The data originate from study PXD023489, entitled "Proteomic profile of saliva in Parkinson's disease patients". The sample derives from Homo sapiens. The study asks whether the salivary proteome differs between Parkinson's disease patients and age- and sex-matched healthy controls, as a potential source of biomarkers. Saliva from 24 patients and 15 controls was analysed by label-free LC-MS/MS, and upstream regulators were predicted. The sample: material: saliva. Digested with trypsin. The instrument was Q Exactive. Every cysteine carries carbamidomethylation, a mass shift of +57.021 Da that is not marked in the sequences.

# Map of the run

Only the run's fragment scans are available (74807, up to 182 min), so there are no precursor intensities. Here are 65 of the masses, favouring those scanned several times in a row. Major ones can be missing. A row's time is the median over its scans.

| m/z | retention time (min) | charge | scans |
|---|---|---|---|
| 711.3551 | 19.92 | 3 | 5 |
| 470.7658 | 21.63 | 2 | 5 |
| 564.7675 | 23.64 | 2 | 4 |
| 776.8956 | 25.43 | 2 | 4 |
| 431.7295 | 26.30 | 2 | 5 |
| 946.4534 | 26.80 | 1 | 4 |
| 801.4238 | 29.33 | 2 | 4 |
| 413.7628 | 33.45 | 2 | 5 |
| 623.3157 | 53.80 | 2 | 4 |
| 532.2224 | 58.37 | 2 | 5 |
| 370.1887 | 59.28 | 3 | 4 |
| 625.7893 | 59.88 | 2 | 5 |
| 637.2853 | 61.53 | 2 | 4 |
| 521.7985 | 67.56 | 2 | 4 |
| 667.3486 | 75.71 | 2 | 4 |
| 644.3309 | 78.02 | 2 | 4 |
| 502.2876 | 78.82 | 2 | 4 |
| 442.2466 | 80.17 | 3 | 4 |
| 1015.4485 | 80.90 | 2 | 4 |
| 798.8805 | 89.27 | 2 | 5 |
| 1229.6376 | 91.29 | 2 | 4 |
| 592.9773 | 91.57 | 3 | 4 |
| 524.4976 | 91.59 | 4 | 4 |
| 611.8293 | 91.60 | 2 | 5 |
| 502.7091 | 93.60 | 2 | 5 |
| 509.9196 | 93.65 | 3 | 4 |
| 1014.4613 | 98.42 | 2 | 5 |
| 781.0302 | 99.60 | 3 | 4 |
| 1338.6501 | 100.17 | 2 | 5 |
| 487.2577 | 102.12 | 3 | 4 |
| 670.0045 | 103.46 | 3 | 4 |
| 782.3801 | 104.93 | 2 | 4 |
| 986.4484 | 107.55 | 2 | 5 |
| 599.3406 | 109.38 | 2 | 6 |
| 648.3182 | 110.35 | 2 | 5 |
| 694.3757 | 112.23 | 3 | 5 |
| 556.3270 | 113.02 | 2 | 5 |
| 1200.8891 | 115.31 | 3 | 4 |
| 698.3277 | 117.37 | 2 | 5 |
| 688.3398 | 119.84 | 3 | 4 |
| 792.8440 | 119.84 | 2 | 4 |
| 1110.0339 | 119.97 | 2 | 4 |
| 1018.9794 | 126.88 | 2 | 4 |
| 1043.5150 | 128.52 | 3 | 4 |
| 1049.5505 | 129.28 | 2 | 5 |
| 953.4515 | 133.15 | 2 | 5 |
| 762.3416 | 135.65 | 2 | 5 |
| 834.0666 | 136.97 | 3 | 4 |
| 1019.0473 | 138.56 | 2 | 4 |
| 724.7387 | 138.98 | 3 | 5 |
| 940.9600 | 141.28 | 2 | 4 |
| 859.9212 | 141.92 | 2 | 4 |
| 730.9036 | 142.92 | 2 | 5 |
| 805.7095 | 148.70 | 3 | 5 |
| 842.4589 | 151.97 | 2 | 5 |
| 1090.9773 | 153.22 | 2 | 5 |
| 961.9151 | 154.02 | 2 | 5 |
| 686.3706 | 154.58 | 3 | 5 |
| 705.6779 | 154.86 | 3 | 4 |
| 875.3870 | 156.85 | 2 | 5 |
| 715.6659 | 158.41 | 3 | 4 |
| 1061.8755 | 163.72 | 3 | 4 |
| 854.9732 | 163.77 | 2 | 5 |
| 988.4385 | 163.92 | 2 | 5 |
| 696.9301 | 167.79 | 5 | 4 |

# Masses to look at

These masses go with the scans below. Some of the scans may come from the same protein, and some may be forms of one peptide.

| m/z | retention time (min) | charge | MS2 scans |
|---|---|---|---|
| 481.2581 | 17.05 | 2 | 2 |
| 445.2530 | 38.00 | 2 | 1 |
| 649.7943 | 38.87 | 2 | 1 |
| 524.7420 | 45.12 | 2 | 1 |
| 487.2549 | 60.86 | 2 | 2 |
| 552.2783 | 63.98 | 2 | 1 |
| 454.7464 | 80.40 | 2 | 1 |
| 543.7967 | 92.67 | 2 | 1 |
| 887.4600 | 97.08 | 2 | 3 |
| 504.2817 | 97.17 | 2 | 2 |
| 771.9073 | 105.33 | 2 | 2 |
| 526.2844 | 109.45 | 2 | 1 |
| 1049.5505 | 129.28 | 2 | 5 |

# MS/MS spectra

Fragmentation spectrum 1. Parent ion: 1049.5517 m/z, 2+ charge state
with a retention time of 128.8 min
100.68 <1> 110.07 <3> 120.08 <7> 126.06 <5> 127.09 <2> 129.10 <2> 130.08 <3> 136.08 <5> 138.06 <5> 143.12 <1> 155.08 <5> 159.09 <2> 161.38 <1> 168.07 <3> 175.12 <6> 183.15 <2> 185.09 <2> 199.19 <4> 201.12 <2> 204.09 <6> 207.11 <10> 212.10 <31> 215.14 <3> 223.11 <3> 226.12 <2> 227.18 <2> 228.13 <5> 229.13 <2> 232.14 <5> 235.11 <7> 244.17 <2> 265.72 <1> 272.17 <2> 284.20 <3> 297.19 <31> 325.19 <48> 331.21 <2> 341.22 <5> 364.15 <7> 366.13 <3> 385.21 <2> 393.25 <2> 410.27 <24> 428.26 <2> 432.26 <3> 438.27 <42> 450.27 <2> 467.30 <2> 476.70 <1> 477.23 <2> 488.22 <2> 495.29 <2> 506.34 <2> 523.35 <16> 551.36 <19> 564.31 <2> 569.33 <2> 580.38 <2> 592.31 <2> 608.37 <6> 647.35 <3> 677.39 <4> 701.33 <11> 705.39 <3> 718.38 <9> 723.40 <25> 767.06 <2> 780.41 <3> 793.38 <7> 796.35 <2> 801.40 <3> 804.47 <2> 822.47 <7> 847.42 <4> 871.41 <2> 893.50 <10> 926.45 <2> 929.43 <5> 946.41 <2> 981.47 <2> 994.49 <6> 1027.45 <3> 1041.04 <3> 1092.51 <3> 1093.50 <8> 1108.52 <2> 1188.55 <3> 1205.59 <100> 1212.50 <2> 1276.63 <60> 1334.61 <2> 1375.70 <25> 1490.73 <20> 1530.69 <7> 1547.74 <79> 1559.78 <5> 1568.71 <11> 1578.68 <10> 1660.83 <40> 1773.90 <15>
Top candidate: PGGLLLGDVAPNFEANTTVGR (prob. 99%)
Assignments: 120.08 imm F; 127.09 a(2); 155.08 b(2); 175.12 y(1); 201.12 int. TV; 212.10 b(3); 228.13 int. GGL; 232.14 y(2); 284.20 int. GLL; 297.19 a(4); 325.19 b(4); 331.21 y(3); 341.22 int. GGLL; 385.21 int. LGDV; 410.27 a(5); 432.26 y(4); 438.27 b(5); 551.36 b(6); 580.38 a(7); 608.37 b(7); 647.35 y(6); 705.39 b(8)-H2O; 718.38 y(7); 723.40 b(8); 804.47 b(9)-H2O; 822.47 b(9); 847.42 y(8); 893.50 b(10); 994.49 y(9); 1041.04 precursor-NH3^2; 1108.52 y(10); 1188.55 y(11)-NH3; 1205.59 y(11); 1276.63 y(12); 1375.70 y(13); 1490.73 y(14); 1530.69 y(15)-NH3; 1547.74 y(15); 1660.83 y(16); 1773.90 y(17)

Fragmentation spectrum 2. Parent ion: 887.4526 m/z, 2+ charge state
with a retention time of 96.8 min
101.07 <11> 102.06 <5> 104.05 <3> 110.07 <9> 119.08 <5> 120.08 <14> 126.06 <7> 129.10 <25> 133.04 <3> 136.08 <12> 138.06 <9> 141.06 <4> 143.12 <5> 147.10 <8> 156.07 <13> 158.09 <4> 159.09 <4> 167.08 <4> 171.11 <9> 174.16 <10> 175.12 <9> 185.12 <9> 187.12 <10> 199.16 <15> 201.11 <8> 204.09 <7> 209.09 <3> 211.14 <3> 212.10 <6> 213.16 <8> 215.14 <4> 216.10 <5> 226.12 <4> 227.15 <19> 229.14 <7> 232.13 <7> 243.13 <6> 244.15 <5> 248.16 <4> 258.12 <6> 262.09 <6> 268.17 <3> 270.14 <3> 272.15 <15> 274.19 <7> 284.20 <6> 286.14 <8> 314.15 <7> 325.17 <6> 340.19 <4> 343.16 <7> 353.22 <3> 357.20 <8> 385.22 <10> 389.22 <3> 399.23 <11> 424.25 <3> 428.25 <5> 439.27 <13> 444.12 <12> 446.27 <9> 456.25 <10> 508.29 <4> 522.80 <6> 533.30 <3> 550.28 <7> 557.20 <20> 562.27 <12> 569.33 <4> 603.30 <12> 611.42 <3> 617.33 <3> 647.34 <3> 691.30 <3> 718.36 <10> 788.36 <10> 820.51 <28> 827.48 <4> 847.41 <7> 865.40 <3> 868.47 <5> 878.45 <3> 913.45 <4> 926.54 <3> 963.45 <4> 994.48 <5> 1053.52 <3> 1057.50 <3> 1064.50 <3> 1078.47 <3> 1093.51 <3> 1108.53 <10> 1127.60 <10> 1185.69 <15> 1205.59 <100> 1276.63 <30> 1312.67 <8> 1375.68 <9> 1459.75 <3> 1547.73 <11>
Relative to scan 1, this peptide measures about 324.20 Da lighter. Recurring here: that scan's y(1), y(6), y(9), y(10), y(11), y(12), y(13) and y(15).
Top candidate: LLGDVAPNFEANTTVGR (prob. 90%)
Assignments: 102.06 imm E; 120.08 imm F; 158.09 y(1)-NH3; 175.12 y(1); 268.17 int. VAP; 284.20 b(3); 286.14 int. LGD; 343.16 int. GDVA; 399.23 b(4); 533.30 y(5); 569.33 b(6); 603.30 y(11)^2; 647.34 y(6); 878.45 precursor-H2O^2; 994.48 y(9); 1108.53 y(10); 1205.59 y(11); 1276.63 y(12); 1375.68 y(13); 1547.73 y(15)

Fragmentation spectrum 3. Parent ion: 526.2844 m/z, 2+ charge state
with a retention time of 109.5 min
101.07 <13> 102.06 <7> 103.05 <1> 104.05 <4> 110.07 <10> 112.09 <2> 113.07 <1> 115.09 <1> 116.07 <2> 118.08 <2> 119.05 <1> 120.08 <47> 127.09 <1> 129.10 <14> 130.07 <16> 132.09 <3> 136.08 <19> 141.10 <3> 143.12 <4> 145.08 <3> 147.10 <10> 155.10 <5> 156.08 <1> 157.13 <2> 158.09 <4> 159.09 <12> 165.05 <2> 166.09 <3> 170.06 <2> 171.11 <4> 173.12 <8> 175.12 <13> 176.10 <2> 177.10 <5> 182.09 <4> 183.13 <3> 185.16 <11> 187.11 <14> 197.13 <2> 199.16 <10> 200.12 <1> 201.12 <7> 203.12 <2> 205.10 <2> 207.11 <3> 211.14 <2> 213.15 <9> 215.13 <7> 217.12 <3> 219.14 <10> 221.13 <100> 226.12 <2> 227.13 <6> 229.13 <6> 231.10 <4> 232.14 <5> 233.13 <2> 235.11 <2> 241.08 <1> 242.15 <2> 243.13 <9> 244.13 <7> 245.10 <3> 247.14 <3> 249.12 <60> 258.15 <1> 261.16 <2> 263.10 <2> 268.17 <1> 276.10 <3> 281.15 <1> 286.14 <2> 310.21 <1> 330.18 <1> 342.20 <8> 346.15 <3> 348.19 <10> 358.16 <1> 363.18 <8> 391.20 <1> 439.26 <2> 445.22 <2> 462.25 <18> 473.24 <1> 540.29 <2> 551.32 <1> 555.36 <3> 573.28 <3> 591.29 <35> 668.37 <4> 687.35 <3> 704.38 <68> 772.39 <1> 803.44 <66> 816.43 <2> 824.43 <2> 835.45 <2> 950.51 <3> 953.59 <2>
Top candidate: TFVLEVMGR (prob. 99%)
Assignments: 102.06 imm E; 104.05 imm M; 112.09 imm R-NH3; 120.08 imm F; 158.09 y(1)-NH3; 175.12 y(1); 221.13 a(2); 232.14 y(2); 247.14 int. FV; 249.12 b(2); 330.18 b(3)-H2O; 342.20 int. VLE; 346.15 y(3)-NH3; 348.19 b(3); 363.18 y(3); 445.22 y(4)-NH3; 462.25 y(4); 473.24 int. LEVM; 573.28 y(5)-H2O; 591.29 y(5); 687.35 y(6)-NH3; 704.38 y(6); 803.44 y(7); 950.51 y(8)

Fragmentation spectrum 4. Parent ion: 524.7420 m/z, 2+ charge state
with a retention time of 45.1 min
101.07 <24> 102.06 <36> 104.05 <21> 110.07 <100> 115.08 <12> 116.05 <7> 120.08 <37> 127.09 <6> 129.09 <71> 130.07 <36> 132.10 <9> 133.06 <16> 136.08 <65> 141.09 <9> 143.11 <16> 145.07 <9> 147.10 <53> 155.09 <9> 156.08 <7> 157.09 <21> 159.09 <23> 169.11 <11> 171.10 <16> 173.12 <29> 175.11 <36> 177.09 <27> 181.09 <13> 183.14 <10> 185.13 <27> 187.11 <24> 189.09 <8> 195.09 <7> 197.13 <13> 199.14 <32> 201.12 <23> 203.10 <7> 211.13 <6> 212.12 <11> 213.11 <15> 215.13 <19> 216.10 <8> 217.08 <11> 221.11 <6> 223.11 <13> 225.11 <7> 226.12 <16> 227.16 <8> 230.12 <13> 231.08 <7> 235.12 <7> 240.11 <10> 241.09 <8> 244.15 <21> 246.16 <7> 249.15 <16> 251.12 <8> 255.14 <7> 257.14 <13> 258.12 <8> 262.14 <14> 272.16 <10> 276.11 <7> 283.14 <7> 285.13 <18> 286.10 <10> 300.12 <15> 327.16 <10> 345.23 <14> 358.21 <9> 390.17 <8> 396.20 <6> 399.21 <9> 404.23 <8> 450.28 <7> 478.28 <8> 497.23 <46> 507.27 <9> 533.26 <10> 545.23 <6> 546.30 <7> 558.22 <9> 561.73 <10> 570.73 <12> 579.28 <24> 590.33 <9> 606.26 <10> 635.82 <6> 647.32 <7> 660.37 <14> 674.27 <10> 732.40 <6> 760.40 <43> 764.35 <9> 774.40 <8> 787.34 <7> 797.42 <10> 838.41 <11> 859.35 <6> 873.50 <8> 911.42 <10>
Top candidate: HFMEEIDK (prob. 30%)
Assignments: 102.06 imm E; 104.05 imm M; 110.07 imm H; 120.08 imm F; 257.14 a(2); 262.14 y(2); 285.13 b(2); 545.23 b(4); 674.27 b(5); 764.35 y(6); 787.34 b(6); 911.42 y(7)

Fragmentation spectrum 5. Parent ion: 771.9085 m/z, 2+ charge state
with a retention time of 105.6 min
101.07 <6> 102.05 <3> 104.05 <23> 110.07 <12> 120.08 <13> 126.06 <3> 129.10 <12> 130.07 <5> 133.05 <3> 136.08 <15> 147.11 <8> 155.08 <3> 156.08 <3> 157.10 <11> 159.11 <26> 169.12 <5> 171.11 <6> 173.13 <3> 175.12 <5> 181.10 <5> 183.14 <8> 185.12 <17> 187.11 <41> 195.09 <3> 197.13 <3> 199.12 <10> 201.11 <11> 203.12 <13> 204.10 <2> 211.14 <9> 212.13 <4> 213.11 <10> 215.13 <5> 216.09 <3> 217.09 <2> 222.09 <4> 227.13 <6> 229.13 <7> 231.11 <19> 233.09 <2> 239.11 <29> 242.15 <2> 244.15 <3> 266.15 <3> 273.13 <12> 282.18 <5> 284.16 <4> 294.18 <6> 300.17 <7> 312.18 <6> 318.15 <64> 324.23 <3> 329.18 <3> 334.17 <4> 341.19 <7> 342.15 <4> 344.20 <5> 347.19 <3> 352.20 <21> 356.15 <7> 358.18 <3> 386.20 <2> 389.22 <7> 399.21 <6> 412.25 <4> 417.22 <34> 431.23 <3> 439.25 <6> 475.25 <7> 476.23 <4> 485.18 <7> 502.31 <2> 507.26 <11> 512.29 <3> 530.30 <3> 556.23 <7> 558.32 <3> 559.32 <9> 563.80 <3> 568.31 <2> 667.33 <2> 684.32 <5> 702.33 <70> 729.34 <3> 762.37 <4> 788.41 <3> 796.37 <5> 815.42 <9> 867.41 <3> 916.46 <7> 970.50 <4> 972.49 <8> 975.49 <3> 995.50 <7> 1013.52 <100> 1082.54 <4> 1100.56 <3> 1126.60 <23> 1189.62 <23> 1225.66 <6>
Top candidate: SVMVLPTIPEEEAK (prob. 99%)
Assignments: 104.05 imm M; 187.11 b(2); 203.12 int. VM-CO; 231.11 int. VM; 318.15 b(3); 344.20 int. MVL; 347.19 y(3); 389.22 a(4); 417.22 b(4); 502.31 a(5); 507.26 y(9)^2; 512.29 b(5)-H2O; 530.30 b(5); 556.23 int. PEEEA; 563.80 y(10)^2; 667.33 int. PTIPEE; 684.32 y(6)-H2O; 702.33 y(6); 815.42 y(7); 916.46 y(8); 995.50 y(9)-H2O; 1013.52 y(9); 1126.60 y(10); 1225.66 y(11)

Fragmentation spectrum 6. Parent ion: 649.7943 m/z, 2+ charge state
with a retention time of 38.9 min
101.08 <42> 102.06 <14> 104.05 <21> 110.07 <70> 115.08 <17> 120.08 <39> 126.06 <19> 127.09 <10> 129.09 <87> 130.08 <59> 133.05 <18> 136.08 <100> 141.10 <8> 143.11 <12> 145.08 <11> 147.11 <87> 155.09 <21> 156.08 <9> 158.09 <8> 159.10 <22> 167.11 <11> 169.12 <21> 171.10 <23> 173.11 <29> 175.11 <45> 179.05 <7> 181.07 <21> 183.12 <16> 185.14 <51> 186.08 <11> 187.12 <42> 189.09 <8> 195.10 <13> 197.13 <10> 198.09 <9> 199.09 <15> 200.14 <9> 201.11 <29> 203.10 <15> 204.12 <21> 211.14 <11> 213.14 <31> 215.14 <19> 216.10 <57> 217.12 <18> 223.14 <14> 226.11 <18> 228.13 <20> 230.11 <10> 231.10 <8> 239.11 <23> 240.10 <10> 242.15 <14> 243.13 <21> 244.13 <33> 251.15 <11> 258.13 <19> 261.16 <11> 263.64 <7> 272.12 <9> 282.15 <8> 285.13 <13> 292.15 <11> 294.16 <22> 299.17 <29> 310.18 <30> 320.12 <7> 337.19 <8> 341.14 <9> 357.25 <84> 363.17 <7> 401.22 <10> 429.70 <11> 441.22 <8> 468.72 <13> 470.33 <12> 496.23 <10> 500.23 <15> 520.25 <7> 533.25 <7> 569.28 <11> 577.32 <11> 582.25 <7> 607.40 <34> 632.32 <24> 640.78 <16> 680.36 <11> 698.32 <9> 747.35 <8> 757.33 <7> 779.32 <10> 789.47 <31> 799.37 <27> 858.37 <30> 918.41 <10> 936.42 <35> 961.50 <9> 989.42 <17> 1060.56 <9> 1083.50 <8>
Top candidate: TNFHTEQMYK (prob. 99%)
Assignments: 102.06 imm E; 104.05 imm M; 110.07 imm H; 120.08 imm F; 136.08 imm Y; 198.09 b(2)-H2O; 216.10 b(2); 310.18 y(2); 341.14 y(5)-NH3^2; 363.17 b(3); 429.70 b(7)^2; 441.22 y(3); 468.72 y(7)^2; 500.23 b(4); 533.25 y(8)-H2O^2; 569.28 y(4); 640.78 precursor-H2O^2; 698.32 y(5); 799.37 y(6); 858.37 b(7); 918.41 y(7)-H2O; 936.42 y(7); 989.42 b(8); 1083.50 y(8)

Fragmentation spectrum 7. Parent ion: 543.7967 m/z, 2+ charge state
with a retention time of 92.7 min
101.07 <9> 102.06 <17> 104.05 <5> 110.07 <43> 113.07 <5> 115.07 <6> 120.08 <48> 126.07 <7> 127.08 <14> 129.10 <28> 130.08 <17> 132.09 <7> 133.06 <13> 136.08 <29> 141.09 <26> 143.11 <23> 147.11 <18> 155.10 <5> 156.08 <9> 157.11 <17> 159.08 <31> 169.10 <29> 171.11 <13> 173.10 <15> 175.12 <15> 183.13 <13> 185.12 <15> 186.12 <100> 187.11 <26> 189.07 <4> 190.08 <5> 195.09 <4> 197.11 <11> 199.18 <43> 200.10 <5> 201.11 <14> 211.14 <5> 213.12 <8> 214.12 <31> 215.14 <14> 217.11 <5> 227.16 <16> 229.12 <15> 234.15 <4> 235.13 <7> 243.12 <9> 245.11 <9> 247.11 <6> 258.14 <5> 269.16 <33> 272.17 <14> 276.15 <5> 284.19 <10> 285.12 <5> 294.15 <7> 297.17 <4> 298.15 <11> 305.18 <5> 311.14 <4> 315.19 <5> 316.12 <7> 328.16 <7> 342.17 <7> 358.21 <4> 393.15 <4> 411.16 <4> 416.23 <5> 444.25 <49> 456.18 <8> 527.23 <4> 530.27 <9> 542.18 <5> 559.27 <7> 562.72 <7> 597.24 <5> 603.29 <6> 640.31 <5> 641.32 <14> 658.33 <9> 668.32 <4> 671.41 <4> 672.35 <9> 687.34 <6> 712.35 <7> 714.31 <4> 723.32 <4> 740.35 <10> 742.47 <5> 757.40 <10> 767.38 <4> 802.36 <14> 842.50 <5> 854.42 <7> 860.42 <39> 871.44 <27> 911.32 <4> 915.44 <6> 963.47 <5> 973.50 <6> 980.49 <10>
Top candidate: LLGMLDPAEK (prob. 90%)
Assignments: 102.06 imm E; 104.05 imm M; 147.11 y(1); 258.14 y(2)-H2O; 276.15 y(2); 444.25 y(4); 559.27 y(5); 672.35 y(6); 860.42 y(8); 973.50 y(9)

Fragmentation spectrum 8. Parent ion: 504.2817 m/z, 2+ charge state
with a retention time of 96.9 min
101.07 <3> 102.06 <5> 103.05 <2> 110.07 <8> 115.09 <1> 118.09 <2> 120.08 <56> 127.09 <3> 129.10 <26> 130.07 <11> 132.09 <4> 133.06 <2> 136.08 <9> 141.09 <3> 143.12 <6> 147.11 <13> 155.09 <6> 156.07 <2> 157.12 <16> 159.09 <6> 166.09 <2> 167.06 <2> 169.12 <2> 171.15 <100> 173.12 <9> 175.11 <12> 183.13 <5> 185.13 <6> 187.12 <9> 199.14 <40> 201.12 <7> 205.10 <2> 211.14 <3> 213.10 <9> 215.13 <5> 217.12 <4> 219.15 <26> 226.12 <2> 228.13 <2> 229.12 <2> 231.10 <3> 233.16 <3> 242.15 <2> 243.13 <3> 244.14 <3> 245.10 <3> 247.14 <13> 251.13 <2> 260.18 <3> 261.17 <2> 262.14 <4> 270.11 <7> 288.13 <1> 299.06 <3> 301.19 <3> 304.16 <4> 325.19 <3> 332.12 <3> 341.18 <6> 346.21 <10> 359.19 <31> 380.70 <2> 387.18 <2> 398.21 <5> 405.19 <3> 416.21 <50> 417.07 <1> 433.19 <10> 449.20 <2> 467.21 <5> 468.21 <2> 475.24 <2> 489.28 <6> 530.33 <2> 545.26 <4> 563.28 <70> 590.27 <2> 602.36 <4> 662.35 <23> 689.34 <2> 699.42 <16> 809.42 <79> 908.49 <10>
Top candidate: VVFVFGPDK (prob. 99%)
Assignments: 120.08 imm F; 147.11 y(1); 171.15 a(2); 199.14 b(2); 205.10 int. FG; 219.15 int. VF-CO; 247.14 int. VF; 262.14 y(2); 270.11 int. GPD; 341.18 y(3)-H2O; 346.21 b(3); 359.19 y(3); 398.21 y(4)-H2O; 416.21 y(4); 545.26 y(5)-H2O; 563.28 y(5); 662.35 y(6); 809.42 y(7); 908.49 y(8)

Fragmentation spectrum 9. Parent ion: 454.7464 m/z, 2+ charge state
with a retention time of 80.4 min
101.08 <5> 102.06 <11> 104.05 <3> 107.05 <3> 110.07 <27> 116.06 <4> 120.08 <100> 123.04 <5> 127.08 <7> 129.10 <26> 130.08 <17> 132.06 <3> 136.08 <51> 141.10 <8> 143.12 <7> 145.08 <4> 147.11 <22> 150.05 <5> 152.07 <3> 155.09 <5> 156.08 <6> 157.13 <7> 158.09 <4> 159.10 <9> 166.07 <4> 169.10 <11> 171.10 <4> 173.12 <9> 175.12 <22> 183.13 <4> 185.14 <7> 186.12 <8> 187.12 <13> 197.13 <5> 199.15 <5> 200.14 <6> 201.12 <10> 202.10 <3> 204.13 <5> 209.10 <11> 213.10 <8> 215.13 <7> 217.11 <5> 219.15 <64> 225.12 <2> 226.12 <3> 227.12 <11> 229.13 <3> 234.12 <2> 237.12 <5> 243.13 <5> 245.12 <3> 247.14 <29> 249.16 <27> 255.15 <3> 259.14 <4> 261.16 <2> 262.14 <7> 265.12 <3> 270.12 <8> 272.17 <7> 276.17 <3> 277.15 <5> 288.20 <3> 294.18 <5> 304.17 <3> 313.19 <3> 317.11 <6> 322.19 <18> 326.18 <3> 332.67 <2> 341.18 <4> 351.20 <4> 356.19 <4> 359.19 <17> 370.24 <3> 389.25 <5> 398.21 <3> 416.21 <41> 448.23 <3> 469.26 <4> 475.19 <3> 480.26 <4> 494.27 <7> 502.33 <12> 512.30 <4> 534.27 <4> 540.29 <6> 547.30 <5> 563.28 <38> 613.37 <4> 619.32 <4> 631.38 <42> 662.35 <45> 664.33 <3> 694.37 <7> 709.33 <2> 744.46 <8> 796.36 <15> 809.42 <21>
Against scan 8, the neutral mass is about 99.07 Da lighter. The peaks in common include that scan's y(2), y(3), y(4), y(5), y(6) and y(7). Moved by the same mass: that scan's b(3) to 247.14 (b(2) here).
Top candidate: VFVFGPDK (prob. 99%)
Assignments: 120.08 imm F; 219.15 a(2); 245.12 y(2)-NH3; 247.14 b(2); 262.14 y(2); 341.18 y(3)-H2O; 359.19 y(3); 398.21 y(4)-H2O; 416.21 y(4); 563.28 y(5); 662.35 y(6); 809.42 y(7)

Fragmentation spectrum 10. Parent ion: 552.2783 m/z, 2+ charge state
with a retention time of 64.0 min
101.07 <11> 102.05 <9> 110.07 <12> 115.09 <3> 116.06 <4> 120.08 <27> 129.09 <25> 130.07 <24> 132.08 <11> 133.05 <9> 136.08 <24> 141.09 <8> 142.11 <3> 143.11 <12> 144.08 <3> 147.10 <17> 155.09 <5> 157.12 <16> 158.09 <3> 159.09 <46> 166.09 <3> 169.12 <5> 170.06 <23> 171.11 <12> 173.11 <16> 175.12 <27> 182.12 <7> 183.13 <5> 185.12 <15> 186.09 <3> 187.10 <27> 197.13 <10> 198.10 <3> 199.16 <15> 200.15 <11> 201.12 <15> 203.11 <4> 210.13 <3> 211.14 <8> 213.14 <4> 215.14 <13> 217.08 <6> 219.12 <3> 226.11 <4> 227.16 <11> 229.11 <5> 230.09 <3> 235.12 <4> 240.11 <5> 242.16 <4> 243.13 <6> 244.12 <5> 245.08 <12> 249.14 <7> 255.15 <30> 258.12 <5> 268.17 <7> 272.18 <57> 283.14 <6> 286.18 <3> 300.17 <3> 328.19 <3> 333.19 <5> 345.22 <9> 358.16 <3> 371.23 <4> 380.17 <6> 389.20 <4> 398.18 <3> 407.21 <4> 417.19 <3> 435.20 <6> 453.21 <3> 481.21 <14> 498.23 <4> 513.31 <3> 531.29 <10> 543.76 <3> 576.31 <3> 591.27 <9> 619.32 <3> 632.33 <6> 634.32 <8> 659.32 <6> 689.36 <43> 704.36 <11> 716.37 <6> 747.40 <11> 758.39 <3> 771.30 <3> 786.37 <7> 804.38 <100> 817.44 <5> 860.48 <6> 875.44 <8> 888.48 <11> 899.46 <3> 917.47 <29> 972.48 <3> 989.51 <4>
Top candidate: WIDGTGEGLR (prob. 99%)
Assignments: 102.05 imm E; 158.09 y(1)-NH3; 159.09 imm W; 272.18 a(2); 300.17 b(2); 328.19 y(3)-NH3; 345.22 y(3); 531.29 y(5); 543.76 precursor-NH3^2; 632.33 y(6); 689.36 y(7); 786.37 y(8)-H2O; 804.38 y(8); 899.46 y(9)-H2O; 917.47 y(9)

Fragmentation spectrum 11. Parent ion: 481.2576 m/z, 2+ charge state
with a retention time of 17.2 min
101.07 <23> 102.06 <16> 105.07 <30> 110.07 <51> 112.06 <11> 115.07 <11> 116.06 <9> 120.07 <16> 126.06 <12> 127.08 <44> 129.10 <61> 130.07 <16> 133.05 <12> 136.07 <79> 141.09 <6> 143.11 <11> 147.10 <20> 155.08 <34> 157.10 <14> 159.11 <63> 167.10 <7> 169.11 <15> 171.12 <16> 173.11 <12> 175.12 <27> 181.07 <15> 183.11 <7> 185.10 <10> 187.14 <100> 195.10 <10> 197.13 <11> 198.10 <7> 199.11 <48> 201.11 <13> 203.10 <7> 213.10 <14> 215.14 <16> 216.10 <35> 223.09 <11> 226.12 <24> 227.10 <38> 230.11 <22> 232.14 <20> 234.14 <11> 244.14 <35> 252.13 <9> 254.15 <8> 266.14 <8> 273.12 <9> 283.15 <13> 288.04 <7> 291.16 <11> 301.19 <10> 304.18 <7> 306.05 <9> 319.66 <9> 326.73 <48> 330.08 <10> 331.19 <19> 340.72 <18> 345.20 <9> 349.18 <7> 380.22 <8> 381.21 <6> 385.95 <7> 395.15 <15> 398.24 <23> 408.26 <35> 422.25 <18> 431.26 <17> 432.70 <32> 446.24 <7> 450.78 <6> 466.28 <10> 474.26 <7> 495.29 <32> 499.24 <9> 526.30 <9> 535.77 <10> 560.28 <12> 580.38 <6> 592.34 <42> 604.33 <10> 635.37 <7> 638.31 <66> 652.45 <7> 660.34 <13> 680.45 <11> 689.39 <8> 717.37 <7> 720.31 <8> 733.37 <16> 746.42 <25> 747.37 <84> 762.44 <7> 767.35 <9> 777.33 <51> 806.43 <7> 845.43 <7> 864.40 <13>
Top candidate: TLSGNQSVR (prob. 20%); TLSIWDAR (prob. 10%)
Assignments for the leading candidate: 175.12 y(1); 197.13 b(2)-H2O; 215.14 b(2); 660.34 y(6); 747.37 y(7)

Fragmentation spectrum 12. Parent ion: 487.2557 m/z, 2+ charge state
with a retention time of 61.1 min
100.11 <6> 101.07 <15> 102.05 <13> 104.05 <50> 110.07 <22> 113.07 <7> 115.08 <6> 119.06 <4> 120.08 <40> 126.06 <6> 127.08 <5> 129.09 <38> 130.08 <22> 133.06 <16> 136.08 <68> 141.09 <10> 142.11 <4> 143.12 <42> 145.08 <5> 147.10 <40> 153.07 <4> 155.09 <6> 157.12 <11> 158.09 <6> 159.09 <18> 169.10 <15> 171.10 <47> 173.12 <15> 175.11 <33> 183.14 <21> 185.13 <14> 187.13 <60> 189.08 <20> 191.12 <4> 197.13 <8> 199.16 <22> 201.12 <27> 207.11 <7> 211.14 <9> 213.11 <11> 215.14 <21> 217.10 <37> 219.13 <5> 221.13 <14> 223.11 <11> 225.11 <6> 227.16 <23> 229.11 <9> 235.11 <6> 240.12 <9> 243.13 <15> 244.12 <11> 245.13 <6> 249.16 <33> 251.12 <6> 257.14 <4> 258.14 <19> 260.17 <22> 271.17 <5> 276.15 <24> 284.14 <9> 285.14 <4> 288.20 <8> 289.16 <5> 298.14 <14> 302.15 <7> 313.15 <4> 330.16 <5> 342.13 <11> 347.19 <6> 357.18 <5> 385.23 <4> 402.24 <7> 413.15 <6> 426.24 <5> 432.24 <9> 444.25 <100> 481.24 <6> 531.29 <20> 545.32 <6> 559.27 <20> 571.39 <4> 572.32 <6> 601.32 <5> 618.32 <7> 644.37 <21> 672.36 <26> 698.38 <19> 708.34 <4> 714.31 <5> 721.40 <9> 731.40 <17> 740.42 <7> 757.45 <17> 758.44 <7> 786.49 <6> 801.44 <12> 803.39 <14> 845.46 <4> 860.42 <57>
Compared with scan 7, this peptide measures about 113.08 Da lighter. Shared peaks include scan 7's y(2), y(4), y(5), y(6) and y(8).
Top candidate: LGMLDPAEK (prob. 99%)
Assignments: 102.05 imm E; 104.05 imm M; 143.12 a(2); 276.15 y(2); 284.14 b(3)-H2O; 298.14 int. PAE; 302.15 b(3); 347.19 y(3); 426.24 y(4)-H2O; 444.25 y(4); 559.27 y(5); 672.36 y(6); 803.39 y(7); 860.42 y(8)

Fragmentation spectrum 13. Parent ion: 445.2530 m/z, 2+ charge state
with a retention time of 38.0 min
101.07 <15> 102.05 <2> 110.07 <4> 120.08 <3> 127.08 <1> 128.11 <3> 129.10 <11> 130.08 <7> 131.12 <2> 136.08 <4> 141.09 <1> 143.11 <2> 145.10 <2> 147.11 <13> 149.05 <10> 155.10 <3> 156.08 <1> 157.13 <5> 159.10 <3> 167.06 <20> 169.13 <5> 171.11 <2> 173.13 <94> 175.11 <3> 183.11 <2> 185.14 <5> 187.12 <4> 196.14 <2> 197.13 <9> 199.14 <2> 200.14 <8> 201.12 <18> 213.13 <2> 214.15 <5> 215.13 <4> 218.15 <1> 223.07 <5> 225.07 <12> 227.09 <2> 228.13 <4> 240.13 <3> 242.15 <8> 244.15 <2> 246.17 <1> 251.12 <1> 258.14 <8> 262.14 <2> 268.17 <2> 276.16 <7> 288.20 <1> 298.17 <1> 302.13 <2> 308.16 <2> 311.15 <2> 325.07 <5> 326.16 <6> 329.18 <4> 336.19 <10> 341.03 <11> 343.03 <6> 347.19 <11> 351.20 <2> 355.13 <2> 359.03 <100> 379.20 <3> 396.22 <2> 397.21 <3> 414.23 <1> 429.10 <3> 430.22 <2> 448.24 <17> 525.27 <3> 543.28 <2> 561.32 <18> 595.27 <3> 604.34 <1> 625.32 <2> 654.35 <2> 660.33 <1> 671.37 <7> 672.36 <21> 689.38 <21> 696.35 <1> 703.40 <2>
Top candidate: SLQLTAEK (prob. 99%)
Assignments: 101.07 imm Q; 130.08 y(1)-NH3; 147.11 y(1); 173.13 a(2); 183.11 b(2)-H2O; 258.14 y(2)-H2O; 276.16 y(2); 302.13 int. TAE; 329.18 b(3); 336.19 y(6)-H2O^2; 347.19 y(3); 448.24 y(4); 561.32 y(5); 671.37 y(6)-H2O; 672.36 y(6)-NH3; 689.38 y(6)

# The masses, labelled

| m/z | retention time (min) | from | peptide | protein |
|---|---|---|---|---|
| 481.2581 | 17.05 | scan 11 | TLSGNQSVR (only a guess) | PFKL, if the peptide is right |
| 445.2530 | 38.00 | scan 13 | SLQLTAEK | PRDX6 |
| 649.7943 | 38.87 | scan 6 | TNFHTEQMYK | ARPC4 |
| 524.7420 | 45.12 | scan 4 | HFMEEIDK (only a guess) | ARPC4, if the peptide is right |
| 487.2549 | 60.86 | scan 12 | LGMLDPAEK | PRDX6 |
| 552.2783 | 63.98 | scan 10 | WIDGTGEGLR | GLUL |
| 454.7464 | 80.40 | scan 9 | VFVFGPDK | PRDX6 |
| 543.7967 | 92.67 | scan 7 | LLGMLDPAEK | PRDX6 |
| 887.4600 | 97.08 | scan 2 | LLGDVAPNFEANTTVGR | PRDX6 |
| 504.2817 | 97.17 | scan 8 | VVFVFGPDK | PRDX6 |
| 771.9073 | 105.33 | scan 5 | SVMVLPTIPEEEAK | PRDX6 |
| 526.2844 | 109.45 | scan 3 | TFVLEVMGR | PFKL (or a close relative) |
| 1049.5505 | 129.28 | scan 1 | PGGLLLGDVAPNFEANTTVGR | PRDX6 |

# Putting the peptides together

- Scans 1, 2, 5, 7, 8, 9, 12 and 13: 8 peptides of Peroxiredoxin-6 (PRDX6, P30041). These scans cover residues 2-22, 113-122, 133-141, 166-173 and 186-199 of its 224 residues.